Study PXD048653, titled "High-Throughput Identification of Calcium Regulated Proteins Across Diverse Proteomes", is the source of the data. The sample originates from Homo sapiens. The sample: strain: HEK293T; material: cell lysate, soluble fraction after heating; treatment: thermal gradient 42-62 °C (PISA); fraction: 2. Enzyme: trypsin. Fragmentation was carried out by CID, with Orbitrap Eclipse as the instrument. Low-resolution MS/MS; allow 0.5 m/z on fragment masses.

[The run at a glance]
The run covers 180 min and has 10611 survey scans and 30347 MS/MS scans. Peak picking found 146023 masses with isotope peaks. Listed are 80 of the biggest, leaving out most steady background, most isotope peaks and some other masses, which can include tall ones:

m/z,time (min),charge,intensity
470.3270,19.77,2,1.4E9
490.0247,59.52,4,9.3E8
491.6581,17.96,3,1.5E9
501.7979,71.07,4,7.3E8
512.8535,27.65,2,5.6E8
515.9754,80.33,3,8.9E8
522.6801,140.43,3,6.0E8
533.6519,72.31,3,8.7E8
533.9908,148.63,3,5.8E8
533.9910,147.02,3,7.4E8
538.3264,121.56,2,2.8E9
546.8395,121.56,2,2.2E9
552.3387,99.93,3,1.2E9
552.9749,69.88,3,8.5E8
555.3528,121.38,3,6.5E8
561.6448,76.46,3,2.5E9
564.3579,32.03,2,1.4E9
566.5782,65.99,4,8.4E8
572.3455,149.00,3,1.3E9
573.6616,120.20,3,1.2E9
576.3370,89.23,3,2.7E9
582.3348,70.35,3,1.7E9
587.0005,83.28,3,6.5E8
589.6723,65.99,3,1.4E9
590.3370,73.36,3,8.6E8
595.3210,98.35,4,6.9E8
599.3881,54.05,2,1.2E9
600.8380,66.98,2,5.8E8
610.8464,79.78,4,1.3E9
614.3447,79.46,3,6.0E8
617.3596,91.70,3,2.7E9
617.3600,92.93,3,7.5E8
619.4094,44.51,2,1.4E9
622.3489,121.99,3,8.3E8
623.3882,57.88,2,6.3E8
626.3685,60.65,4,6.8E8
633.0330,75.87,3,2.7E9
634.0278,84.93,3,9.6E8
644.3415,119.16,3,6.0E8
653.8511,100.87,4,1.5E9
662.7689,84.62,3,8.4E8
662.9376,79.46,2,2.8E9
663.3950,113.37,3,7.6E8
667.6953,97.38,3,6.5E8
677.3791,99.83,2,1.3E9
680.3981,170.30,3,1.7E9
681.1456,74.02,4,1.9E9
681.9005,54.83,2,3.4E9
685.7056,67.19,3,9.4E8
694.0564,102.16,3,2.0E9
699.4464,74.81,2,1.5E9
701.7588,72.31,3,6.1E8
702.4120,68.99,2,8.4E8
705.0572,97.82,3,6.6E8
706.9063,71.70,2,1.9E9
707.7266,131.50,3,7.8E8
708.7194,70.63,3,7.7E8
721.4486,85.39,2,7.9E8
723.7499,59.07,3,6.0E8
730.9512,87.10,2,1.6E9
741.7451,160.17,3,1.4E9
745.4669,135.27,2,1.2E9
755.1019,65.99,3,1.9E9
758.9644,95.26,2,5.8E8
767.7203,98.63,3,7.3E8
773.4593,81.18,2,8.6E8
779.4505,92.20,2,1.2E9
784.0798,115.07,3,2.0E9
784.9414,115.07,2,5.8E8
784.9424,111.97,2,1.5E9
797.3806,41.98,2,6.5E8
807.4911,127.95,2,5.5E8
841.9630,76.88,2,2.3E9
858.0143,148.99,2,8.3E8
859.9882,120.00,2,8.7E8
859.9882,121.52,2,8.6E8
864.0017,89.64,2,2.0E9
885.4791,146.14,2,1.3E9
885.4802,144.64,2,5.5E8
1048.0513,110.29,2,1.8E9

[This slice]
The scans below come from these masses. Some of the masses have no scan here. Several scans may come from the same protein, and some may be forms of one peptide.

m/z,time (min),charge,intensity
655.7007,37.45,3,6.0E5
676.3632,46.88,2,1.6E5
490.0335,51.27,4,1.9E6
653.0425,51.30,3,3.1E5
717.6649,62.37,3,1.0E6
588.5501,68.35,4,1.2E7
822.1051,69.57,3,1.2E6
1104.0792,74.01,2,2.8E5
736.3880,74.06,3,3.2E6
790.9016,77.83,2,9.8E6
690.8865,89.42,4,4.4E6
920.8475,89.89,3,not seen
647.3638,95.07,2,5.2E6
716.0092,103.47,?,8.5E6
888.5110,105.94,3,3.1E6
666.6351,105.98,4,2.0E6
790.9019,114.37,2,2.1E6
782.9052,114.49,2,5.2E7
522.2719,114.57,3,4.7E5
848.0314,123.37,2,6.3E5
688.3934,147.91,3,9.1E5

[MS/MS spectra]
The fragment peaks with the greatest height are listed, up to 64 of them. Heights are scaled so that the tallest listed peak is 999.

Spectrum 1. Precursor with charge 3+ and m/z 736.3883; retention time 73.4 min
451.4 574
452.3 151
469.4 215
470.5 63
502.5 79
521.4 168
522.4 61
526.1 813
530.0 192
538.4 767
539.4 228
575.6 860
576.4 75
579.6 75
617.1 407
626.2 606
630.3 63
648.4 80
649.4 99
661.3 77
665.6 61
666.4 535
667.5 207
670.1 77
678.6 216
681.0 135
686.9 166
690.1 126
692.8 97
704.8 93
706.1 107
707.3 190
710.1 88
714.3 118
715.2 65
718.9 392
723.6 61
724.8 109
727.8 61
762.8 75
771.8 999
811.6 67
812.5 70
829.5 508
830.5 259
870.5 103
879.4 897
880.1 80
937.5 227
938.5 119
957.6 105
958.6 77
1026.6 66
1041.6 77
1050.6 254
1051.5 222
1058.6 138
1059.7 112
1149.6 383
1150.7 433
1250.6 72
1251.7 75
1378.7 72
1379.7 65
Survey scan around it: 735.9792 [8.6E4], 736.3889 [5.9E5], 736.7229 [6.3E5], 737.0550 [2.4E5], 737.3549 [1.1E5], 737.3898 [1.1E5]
Candidate: (tmtpro)-MEGEDALVTQYQSK(tmtpro) (prob. 99%)
Source protein: Rab11 family-interacting protein 1 (RAB11FIP1, Q6WKZ4)
Fragment assignments:
771.8 → b11 2+
879.4 → b13 2+
575.6 → b8 2+
526.1 → b7 2+
538.4 → y2
626.2 → b9 2+
451.4 → y1
666.4 → y3
829.5 → y4
617.1 → b9-H2O 2+
1149.6 → b8
830.5 → y4 isotope
1050.6 → b7
539.4 → y2 isotope
937.5 → b6
469.4 → b6 2+
667.5 → y3 isotope
530.0 → y6 2+
452.3 → y1 isotope
1058.6 → y6
681.0 → b10-H2O 2+
690.1 → b10 2+
938.5 → b6 isotope
1059.7 → y6 isotope
957.6 → y5
649.4 → y3-NH3
648.4 → y3-H2O
958.6 → y5 isotope
1041.6 → y6-NH3
579.6 → y7 2+
1250.6 → b9
1378.7 → b10
812.5 → y4-NH3
811.6 → y4-H2O
1379.7 → b10 isotope

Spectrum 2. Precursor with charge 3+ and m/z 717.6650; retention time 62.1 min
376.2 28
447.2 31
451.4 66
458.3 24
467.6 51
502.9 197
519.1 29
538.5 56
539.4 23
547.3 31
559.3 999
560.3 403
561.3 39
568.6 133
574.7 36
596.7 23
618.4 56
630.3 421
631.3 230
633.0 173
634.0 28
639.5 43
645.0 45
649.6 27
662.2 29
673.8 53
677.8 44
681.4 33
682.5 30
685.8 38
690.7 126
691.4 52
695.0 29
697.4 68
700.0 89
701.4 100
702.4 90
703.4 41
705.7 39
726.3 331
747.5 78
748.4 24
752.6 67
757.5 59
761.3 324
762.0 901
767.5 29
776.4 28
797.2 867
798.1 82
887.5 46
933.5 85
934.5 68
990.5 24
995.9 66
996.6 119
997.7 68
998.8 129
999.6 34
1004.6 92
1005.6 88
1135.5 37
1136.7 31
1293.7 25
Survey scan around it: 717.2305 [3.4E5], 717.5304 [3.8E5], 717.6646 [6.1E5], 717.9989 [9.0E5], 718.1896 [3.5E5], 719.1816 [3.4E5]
Candidate: (tmtpro)-LEAEGEAMEDAAAPGDDR (prob. 99%)
Source protein: Isoform 2 of NADH dehydrogenase [ubiquinone] flavoprotein 3, mitochondrial (NDUFV3, P56181-2)
Fragment assignments:
559.3 → y5
797.2 → b13 2+
630.3 → y6
560.3 → y5 isotope
726.3 → b11 2+
761.3 → b12 2+
631.3 → y6 isotope
502.9 → b7 2+
633.0 → b9 2+
568.6 → b8 2+
690.7 → b10 2+
701.4 → y7
1004.6 → b7
933.5 → b6
747.5 → b4
618.4 → b3
887.5 → y9
681.4 → b10-H2O 2+
547.3 → b2
767.5 → y15 2+
748.4 → b4 isotope

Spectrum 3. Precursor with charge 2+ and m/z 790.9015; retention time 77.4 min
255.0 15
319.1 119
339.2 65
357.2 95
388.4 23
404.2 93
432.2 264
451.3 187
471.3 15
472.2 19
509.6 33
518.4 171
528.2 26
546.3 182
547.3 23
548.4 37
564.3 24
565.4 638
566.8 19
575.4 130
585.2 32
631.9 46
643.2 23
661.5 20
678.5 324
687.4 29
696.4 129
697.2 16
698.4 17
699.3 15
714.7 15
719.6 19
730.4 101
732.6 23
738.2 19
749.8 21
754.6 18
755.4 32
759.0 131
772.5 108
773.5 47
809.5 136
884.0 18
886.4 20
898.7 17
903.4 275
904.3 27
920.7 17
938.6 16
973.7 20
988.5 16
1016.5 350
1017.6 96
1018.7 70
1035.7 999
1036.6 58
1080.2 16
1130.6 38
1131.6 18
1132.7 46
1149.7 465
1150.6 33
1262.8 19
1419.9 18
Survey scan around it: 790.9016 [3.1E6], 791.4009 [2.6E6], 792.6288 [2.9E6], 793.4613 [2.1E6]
Candidate: (ac)-M(ox)EINPEMLNK(tmtpro) (prob. 99%)
Source protein: Ubiquitin carboxyl-terminal hydrolase isozyme L1 (UCHL1, P09936)
Fragment assignments:
1035.7 → y6
565.4 → y2
1149.7 → y7
1016.5 → b8
678.5 → y3
903.4 → b7
432.2 → b3
451.3 → y1
546.3 → b4
518.4 → y6 2+ or a4
809.5 → y4
575.4 → y7 2+
696.4 → y9 2+
319.1 → b2
772.5 → b6
404.2 → a3
1036.6 → y6 isotope
773.5 → b6 isotope
631.9 → y8 2+
1132.7 → y7-NH3
1130.6 → b9
548.4 → y2-NH3
1150.6 → y7 isotope
755.4 → b6-NH3
687.4 → y9-H2O 2+
904.3 → b7 isotope
528.2 → b4-H2O
886.4 → b7-NH3

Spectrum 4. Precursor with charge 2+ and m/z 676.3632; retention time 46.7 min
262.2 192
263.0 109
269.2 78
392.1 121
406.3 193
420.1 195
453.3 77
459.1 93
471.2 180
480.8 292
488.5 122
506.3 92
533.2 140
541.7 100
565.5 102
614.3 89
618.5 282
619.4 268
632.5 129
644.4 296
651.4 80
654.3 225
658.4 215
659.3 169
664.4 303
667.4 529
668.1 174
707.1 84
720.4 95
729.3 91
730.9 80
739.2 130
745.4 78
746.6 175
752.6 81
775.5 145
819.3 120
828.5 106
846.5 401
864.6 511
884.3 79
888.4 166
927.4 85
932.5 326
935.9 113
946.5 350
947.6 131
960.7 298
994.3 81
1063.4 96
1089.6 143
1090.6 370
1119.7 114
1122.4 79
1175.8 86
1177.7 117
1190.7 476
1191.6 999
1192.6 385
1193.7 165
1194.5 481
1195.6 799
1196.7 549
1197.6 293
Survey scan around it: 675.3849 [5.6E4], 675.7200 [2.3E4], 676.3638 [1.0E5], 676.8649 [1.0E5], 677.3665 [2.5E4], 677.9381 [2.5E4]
Candidate: (tmtpro)-DLMTVPESR (prob. 98%)
Source protein: Probable helicase senataxin (SETX, Q7Z333)
Fragment assignments:
667.4 → precursor-H2O 2+
864.6 → b5
846.5 → b5-H2O
1090.6 → b7
932.5 → y8
664.4 → b3
420.1 → b1
262.2 → y2
819.3 → y7
1177.7 → b8

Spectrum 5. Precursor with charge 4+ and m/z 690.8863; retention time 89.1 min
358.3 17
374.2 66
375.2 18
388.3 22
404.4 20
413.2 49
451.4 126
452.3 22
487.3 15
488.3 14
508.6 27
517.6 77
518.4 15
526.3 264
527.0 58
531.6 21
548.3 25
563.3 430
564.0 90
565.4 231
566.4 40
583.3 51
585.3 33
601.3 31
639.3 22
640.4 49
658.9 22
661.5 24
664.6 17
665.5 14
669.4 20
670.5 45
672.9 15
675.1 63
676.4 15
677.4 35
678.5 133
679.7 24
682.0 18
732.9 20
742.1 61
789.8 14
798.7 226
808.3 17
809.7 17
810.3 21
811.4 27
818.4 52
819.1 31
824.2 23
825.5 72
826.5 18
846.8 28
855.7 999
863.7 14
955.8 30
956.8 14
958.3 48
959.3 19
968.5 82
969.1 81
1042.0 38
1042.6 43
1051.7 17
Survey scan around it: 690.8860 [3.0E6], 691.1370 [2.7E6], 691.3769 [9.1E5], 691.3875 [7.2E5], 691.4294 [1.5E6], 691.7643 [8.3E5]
Compared with scan 3, the neutral mass is about 1179.73 Da heavier. Recurring here: that scan's y1, y2 and y3.
Candidate: (tmtpro)-M(ox)QLK(tmtpro)PMEINPEM(ox)LNK(tmtpro) (prob. 95%); or (tmtpro)-MQLK(tmtpro)PM(ox)EINPEM(ox)LNK(tmtpro) (prob. 5%)
Positional isomers that this scan does not fully resolve.
Source protein: Ubiquitin carboxyl-terminal hydrolase isozyme L1 (UCHL1, P09936)
Fragment assignments under the best match:
855.7 → b9 2+
563.3 → b4 2+ or b2-NH3
526.3 → y6 2+
565.4 → y2
798.7 → b8 2+
678.5 → y3
451.4 → y1
968.5 → b11 2+
825.5 → y4
742.1 → b7 2+
583.3 → y7 2+
566.4 → y2 isotope
548.3 → y2-NH3
661.5 → y3-NH3
679.7 → y3 isotope
826.5 → y4 isotope

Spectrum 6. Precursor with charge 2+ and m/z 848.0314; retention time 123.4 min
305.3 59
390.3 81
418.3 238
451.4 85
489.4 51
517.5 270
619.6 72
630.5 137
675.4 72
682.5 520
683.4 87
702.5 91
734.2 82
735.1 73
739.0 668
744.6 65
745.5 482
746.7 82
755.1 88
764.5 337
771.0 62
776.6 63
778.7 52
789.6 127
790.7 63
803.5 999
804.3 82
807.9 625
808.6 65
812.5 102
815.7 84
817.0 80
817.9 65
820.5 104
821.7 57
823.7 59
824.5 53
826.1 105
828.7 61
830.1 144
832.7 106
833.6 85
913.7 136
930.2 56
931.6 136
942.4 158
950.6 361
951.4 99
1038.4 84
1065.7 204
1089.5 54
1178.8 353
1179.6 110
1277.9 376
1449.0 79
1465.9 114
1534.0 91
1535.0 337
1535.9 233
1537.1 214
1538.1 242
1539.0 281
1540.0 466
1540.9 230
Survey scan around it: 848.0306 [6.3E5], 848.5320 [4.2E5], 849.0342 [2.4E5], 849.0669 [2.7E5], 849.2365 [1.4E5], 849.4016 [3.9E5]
Candidate: (tmtpro)-LVLDSVK(tmtpro)LEA (prob. 99%)
Source protein: Tubulin-specific chaperone A (TBCA, O75347)
Fragment assignments:
803.5 → b9 2+
739.0 → b8 2+
682.5 → b7 2+
745.5 → b4
1277.9 → y9
950.6 → y6
1178.8 → y8
764.5 → y4
517.5 → b2
418.3 → b1
1065.7 → y7
630.5 → b3
913.7 → b6-H2O
931.6 → b6
1179.6 → y8 isotope
951.4 → y6 isotope
746.7 → b4 isotope
390.3 → a1
1449.0 → a8
489.4 → a2

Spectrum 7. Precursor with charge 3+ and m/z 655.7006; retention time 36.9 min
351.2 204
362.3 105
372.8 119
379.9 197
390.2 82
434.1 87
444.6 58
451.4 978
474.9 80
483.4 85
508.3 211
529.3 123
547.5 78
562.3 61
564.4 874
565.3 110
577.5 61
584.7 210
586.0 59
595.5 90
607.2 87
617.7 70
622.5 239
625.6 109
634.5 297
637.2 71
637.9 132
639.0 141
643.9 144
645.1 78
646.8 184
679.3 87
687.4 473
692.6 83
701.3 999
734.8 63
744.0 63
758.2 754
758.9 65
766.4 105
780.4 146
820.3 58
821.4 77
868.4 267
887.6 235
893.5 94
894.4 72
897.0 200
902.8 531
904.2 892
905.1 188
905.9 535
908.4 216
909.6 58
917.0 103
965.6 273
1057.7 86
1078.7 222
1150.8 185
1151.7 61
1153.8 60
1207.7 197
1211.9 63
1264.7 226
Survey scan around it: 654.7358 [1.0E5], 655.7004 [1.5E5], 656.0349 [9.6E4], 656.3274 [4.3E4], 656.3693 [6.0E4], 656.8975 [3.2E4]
Candidate: (tmtpro)-ETSGTQGIEGHLK(tmtpro) (prob. 99%)
Source protein: Isoform 2 of NADH dehydrogenase [ubiquinone] flavoprotein 3, mitochondrial (NDUFV3, P56181-2)
Fragment assignments:
701.3 → b11 2+ or y3
451.4 → y1
564.4 → y2
758.2 → b12 2+
965.6 → b7
622.5 → b3
887.6 → y5
1264.7 → b10
1078.7 → b8
908.4 → b6
379.9 → y4 2+
1207.7 → b9
780.4 → b5
643.9 → y9 2+
529.3 → y7 2+
565.3 → y2 isotope
766.4 → y12 2+
595.5 → b9-H2O 2+
434.1 → b1
679.3 → b4
1057.7 → y7
483.4 → b7 2+
692.6 → b11-H2O 2+
547.5 → y2-NH3
444.6 → y5 2+

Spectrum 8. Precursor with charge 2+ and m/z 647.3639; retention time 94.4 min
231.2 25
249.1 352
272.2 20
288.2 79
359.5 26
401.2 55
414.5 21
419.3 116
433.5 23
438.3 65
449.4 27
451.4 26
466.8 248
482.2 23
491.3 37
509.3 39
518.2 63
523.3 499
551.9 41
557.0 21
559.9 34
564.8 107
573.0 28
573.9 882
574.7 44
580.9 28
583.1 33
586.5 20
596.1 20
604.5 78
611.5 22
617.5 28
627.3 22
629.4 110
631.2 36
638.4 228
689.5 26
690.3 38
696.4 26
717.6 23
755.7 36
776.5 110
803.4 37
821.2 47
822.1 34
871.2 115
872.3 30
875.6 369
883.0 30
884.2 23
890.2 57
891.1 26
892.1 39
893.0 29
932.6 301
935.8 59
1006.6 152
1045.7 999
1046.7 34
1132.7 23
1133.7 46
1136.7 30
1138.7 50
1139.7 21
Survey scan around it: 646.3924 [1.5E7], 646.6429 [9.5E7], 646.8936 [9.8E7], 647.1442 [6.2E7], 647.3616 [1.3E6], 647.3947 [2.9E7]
Candidate: (tmtpro)-SVLGDVGITE (prob. 99%)
Source protein: Alpha-1-antiproteinase (SERPINA1, P34955, Bos taurus), a common contaminant
Fragment assignments:
1045.7 → b8
875.6 → b6
249.1 → y2
932.6 → b7
638.4 → precursor-H2O 2+
419.3 → y4
776.5 → b5
604.5 → b3
401.2 → y4-H2O
690.3 → y7
803.4 → y8
491.3 → b2
1046.7 → b8 isotope
231.2 → y2-H2O
586.5 → b3-H2O

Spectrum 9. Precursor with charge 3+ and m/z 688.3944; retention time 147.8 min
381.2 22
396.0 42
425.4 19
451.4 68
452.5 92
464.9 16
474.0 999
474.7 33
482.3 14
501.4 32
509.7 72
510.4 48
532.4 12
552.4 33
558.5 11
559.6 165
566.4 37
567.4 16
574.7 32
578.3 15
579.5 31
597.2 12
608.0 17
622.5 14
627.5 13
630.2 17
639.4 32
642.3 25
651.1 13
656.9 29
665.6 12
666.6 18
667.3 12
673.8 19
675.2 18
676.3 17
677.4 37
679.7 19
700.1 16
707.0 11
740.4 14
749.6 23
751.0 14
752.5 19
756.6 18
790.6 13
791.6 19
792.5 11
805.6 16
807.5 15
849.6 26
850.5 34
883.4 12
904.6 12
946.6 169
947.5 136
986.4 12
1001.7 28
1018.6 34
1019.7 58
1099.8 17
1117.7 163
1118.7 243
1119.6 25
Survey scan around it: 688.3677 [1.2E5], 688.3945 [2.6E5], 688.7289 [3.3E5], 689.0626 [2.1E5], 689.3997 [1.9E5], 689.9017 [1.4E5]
Candidate: (tmtpro)-IMQLLDVPPGEDK(tmtpro) (prob. 99%)
Source protein: Phenylalanine--tRNA ligase beta subunit (FARSB, Q9NSD9)
Fragment assignments:
474.0 → y6 2+
946.6 → y6
559.6 → b7 2+
1117.7 → b7
452.5 → b5 2+
451.4 → y1
566.4 → y2
1018.6 → b6
1001.7 → b6-NH3
849.6 → y5
567.4 → y2 isotope

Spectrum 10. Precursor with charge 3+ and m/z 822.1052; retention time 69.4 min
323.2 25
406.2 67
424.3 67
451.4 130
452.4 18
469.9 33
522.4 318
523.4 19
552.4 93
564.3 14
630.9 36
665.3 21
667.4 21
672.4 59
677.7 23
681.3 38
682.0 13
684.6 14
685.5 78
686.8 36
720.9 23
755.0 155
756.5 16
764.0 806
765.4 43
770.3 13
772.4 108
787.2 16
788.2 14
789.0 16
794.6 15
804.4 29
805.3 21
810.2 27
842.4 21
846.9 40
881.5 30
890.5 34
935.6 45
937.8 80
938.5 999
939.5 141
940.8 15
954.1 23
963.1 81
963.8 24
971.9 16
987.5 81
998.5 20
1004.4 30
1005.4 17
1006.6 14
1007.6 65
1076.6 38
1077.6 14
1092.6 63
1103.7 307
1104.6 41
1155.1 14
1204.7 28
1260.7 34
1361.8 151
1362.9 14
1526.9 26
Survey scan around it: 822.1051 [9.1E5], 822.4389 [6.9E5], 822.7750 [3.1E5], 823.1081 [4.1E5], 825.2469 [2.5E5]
Candidate: (tmtpro)-M(ox)TNTGLPGPATPAYSYAK(tmtpro) (prob. 99%)
Source protein: CTTNBP2 N-terminal-like protein (CTTNBP2NL, Q9P2B4)
Fragment assignments:
938.5 → b6
764.0 → y12 2+
522.4 → y2
1103.7 → y7
755.0 → y12-H2O 2+
1361.8 → b11
939.5 → b6 isotope
451.4 → y1
772.4 → y4
552.4 → y7 2+
963.1 → b16-H2O 2+
685.5 → y3
424.3 → a1
1092.6 → b8
672.4 → b11-H2O 2+
935.6 → y5
765.4 → b13 2+
1104.6 → y7 isotope
846.9 → b14 2+
630.9 → b10 2+
686.8 → y10 2+
1260.7 → b10
881.5 → b15-H2O 2+
1204.7 → y8
1526.9 → y12
720.9 → b12-H2O 2+
523.4 → y2 isotope
452.4 → y1 isotope
1362.9 → b11 isotope

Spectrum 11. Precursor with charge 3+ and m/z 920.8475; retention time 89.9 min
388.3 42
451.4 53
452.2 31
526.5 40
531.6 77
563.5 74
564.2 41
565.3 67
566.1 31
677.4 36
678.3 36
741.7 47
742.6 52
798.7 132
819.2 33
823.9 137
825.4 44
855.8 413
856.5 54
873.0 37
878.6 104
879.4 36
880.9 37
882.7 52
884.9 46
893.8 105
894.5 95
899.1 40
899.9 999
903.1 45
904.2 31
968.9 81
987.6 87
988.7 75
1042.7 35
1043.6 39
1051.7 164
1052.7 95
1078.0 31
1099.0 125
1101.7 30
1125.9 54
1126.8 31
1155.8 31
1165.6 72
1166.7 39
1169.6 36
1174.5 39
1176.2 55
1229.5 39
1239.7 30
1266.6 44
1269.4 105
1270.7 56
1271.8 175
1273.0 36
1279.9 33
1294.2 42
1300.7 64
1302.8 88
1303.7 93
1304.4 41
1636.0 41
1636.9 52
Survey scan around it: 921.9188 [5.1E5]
The same neutral mass as scan 5, in a different charge state. Shared peaks include that scan's b8 2+, b9 2+, b11 2+, y1, y2, y4 and y6 2+.
Candidate: (tmtpro)-M(ox)QLK(tmtpro)PMEINPEM(ox)LNK(tmtpro) (prob. 90%); or (tmtpro)-MQLK(tmtpro)PM(ox)EINPEM(ox)LNK(tmtpro) (prob. 5%)
Positional isomers that this scan does not fully resolve.
Source protein: Ubiquitin carboxyl-terminal hydrolase isozyme L1 (UCHL1, P09936)
Fragment assignments under the best match:
855.8 → b9 2+
1051.7 → y6
798.7 → b8 2+
1099.0 → b13 2+
1052.7 → y6 isotope
968.9 → b11 2+
1165.6 → y7
565.3 → y2
1125.9 → b4
451.4 → y1
825.4 → y4
1636.0 → y11
526.5 → y6 2+
1166.7 → y7 isotope
677.4 → b6 2+
566.1 → y2 isotope
1126.8 → b4 isotope

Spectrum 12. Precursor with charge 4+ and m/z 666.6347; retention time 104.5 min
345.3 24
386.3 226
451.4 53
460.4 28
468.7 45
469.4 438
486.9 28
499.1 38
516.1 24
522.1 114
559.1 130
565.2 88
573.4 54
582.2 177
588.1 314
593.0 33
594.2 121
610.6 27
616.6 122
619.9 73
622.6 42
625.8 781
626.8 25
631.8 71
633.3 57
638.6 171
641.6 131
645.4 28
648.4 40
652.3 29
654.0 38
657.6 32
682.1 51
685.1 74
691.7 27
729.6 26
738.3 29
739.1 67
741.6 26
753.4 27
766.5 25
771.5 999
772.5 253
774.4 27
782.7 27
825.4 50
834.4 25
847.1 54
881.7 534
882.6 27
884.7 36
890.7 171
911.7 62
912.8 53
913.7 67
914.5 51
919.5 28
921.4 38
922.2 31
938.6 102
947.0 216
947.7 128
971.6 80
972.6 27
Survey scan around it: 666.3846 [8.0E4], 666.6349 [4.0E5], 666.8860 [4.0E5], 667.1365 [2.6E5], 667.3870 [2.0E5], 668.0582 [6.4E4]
Candidate: (tmtpro)-SLK(tmtpro)PGALSNSESIPTIDGLR (prob. 99%)
Source protein: STAM-binding protein (STAMBP, O95630)
Fragment assignments:
771.5 → y7
881.7 → b12-H2O 2+
469.4 → b3 2+
772.5 → y7 isotope
386.3 → y7 2+
947.0 → b13 2+
582.2 → b6 2+
638.6 → b7 2+
890.7 → b12 2+
594.2 → y11 2+
971.6 → y9
573.4 → y5
972.6 → y9 isotope
345.3 → y3

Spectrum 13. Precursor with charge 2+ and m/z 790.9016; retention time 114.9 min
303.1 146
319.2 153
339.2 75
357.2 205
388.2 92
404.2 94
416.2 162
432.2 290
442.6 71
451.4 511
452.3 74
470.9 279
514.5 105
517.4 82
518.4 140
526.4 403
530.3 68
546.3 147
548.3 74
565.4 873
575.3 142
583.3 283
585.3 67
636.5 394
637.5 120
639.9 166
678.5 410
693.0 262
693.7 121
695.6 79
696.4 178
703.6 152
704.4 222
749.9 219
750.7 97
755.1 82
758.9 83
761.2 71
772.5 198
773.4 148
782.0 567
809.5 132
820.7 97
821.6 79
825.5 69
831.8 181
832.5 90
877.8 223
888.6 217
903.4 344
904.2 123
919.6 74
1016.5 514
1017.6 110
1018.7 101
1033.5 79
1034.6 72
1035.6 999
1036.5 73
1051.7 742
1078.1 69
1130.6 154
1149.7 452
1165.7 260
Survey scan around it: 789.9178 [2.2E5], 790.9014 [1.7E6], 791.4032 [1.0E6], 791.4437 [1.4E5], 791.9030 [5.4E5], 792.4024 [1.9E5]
Candidate: (ac)-M(ox)EINPEMLNK(tmtpro) (prob. 50%); or (ac)-MEINPEM(ox)LNK(tmtpro) (prob. 50%)
Positional isomers that this scan does not fully resolve.
Source protein: Ubiquitin carboxyl-terminal hydrolase isozyme L1 (UCHL1, P09936)
Fragment assignments under the best match:
1035.6 → y6
565.4 → y2
782.0 → precursor-H2O 2+
1016.5 → b8
451.4 → y1
1149.7 → y7
678.5 → y3
903.4 → b7
432.2 → b3
772.5 → b6
696.4 → y9 2+
1130.6 → b9
319.2 → b2
546.3 → b4
575.3 → y7 2+
518.4 → y6 2+ or a4
809.5 → y4
1017.6 → b8 isotope
404.2 → a3
452.3 → y1 isotope
548.3 → y2-NH3
1036.5 → y6 isotope

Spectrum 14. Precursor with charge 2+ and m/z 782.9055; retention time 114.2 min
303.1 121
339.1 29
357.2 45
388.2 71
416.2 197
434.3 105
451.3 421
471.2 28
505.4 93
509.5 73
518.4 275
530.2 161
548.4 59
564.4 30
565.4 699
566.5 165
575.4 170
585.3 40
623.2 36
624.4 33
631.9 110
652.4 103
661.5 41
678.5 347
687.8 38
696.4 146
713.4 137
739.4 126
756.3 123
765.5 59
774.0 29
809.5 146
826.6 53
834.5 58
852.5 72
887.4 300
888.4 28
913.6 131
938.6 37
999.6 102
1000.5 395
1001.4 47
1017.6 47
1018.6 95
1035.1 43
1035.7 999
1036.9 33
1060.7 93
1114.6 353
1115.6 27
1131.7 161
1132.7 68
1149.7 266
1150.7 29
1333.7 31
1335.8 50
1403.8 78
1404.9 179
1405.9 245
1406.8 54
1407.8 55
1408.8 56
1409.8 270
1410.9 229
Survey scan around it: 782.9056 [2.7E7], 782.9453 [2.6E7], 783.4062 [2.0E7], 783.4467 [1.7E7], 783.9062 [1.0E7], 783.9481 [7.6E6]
Relative to scan 3, the neutral mass is about 15.99 Da lighter. The peaks in common include scan 3's y2, y3, y4, y6, y7, y7 2+, y8 2+ and y9 2+. Moved by the same mass: scan 3's b2 to 303.1, b3 to 416.2, b4 to 530.2, b6 to 756.3, b7 to 887.4.
Candidate: (ac)-MEINPEMLNK(tmtpro) (prob. 99%)
Source protein: Ubiquitin carboxyl-terminal hydrolase isozyme L1 (UCHL1, P09936)
Fragment assignments:
1035.7 → y6
565.4 → y2
451.3 → y1
1000.5 → b8
1114.6 → b9
678.5 → y3
887.4 → b7
518.4 → y6 2+
1149.7 → y7
416.2 → b3
575.4 → y7 2+
566.5 → y2 isotope
1131.7 → y7-H2O
530.2 → b4
696.4 → y9 2+
809.5 → y4
739.4 → b6-NH3
756.3 → b6
303.1 → b2
631.9 → y8 2+
434.3 → y1-NH3
1018.6 → y6-NH3
388.2 → a3
548.4 → y2-NH3
1001.4 → b8 isotope
1017.6 → y6-H2O
661.5 → y3-NH3
938.6 → y5
1036.9 → y6 isotope
774.0 → precursor-H2O 2+
1150.7 → y7 isotope
888.4 → b7 isotope
1115.6 → b9 isotope

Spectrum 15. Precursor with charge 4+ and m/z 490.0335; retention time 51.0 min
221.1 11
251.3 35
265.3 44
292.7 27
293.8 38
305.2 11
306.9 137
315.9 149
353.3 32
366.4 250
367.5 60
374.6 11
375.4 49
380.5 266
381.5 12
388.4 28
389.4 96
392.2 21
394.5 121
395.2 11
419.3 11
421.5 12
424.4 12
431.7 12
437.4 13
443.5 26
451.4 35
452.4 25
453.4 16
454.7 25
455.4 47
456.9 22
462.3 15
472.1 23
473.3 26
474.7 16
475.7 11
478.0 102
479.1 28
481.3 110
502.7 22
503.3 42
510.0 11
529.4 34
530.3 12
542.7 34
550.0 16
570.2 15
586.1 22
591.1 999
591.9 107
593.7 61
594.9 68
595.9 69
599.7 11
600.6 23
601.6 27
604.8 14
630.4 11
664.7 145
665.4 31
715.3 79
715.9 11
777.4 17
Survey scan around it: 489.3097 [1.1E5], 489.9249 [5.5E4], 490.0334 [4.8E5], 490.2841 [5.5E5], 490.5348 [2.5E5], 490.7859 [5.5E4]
Candidate: (tmtpro)-SHTFPELAYRK(tmtpro) (prob. 99%)
Source protein: Phenylalanine--tRNA ligase beta subunit (FARSB, Q9NSD9)
Fragment assignments:
591.1 → y7 2+
380.5 → b4-H2O 2+
315.9 → b3 2+
664.7 → y8 2+
306.9 → b3-H2O 2+
394.5 → y7 3+
478.0 → y5 2+
389.4 → b4 2+
451.4 → y1
529.4 → b2
392.2 → b1
530.3 → b2 isotope

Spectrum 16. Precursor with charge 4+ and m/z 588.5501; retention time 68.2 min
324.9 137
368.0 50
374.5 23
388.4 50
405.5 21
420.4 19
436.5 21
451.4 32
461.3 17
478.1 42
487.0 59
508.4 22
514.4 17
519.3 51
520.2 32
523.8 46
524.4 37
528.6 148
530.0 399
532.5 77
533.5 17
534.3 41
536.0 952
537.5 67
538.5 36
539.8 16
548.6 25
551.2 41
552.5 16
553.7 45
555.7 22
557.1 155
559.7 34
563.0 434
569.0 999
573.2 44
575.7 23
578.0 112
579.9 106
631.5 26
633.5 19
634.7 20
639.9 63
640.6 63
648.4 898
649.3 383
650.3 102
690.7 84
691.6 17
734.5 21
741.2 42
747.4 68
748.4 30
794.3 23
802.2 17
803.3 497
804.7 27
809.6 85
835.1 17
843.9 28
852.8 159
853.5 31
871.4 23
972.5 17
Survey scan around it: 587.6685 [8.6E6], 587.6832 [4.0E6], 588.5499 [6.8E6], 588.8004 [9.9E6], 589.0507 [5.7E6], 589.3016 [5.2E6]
Candidate: DFHVDEQTTVK(tmtpro)VPMMNR (prob. 99%)
Source protein: Alpha-1-antiproteinase (SERPINA1, P34955, Bos taurus), a common contaminant
Fragment assignments:
569.0 → b12 3+
536.0 → b11 3+
648.4 → y5
803.3 → b11 2+
649.3 → y5 isotope
852.8 → b12 2+
528.6 → b9-H2O 2+ or b9-NH3 2+
324.9 → y5 2+
578.0 → b10-H2O 2+
690.7 → y9 2+
747.4 → y6
639.9 → y8 2+
551.2 → y4
534.3 → y4-NH3
748.4 → y6 isotope
871.4 → b7
972.5 → b8

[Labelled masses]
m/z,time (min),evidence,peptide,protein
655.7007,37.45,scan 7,(tmtpro)-ETSGTQGIEGHLK(tmtpro),NDUFV3
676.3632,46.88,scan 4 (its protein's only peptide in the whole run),(tmtpro)-DLMTVPESR,SETX (rests on one peptide)
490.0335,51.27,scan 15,(tmtpro)-SHTFPELAYRK(tmtpro),FARSB
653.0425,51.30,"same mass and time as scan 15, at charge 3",(tmtpro)-SHTFPELAYRK(tmtpro),FARSB
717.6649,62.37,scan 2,(tmtpro)-LEAEGEAMEDAAAPGDDR,NDUFV3
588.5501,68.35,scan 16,DFHVDEQTTVK(tmtpro)VPMMNR,"SERPINA1 of Bos taurus, a contaminant"
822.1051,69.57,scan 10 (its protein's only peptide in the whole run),(tmtpro)-M(ox)TNTGLPGPATPAYSYAK(tmtpro),CTTNBP2NL (rests on one peptide)
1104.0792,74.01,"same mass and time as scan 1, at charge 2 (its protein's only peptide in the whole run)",(tmtpro)-MEGEDALVTQYQSK(tmtpro),RAB11FIP1 (rests on one peptide)
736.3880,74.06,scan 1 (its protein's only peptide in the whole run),(tmtpro)-MEGEDALVTQYQSK(tmtpro),RAB11FIP1 (rests on one peptide)
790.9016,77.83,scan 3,(ac)-M(ox)EINPEMLNK(tmtpro),UCHL1
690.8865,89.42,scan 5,(tmtpro)-M(ox)QLK(tmtpro)PMEINPEM(ox)LNK(tmtpro) (site uncertain),UCHL1
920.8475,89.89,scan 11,(tmtpro)-M(ox)QLK(tmtpro)PMEINPEM(ox)LNK(tmtpro) (site uncertain),UCHL1
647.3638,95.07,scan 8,(tmtpro)-SVLGDVGITE,"SERPINA1 of Bos taurus, a contaminant"
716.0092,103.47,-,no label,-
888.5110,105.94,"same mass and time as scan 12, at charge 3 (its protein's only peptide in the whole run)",(tmtpro)-SLK(tmtpro)PGALSNSESIPTIDGLR,STAMBP (rests on one peptide)
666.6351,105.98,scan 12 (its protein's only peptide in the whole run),(tmtpro)-SLK(tmtpro)PGALSNSESIPTIDGLR,STAMBP (rests on one peptide)
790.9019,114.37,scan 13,(ac)-M(ox)EINPEMLNK(tmtpro) (site uncertain),UCHL1
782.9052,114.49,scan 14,(ac)-MEINPEMLNK(tmtpro),UCHL1
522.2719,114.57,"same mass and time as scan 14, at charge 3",(ac)-MEINPEMLNK(tmtpro),UCHL1
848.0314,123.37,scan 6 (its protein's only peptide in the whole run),(tmtpro)-LVLDSVK(tmtpro)LEA,TBCA (rests on one peptide)
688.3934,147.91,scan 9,(tmtpro)-IMQLLDVPPGEDK(tmtpro),FARSB

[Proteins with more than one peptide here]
- Scans 2 and 7: 2 peptides of Isoform 2 of NADH dehydrogenase [ubiquinone] flavoprotein 3, mitochondrial (NDUFV3, P56181-2). These scans cover residues 353-365 and 400-417 of its 473 residues.
- Scans 3, 5, 11, 13 and 14: 2 peptides of Ubiquitin carboxyl-terminal hydrolase isozyme L1 (UCHL1, P09936). These scans cover residues 1-15 of its 223 residues.
- Scans 8 and 16: 2 peptides of Alpha-1-antiproteinase (SERPINA1, P34955, Bos taurus), a common contaminant. These scans cover residues 229-245 and 323-332 of its 416 residues.
- Scans 9 and 15: 2 peptides of Phenylalanine--tRNA ligase beta subunit (FARSB, Q9NSD9). These scans cover residues 296-306 and 518-530 of its 589 residues.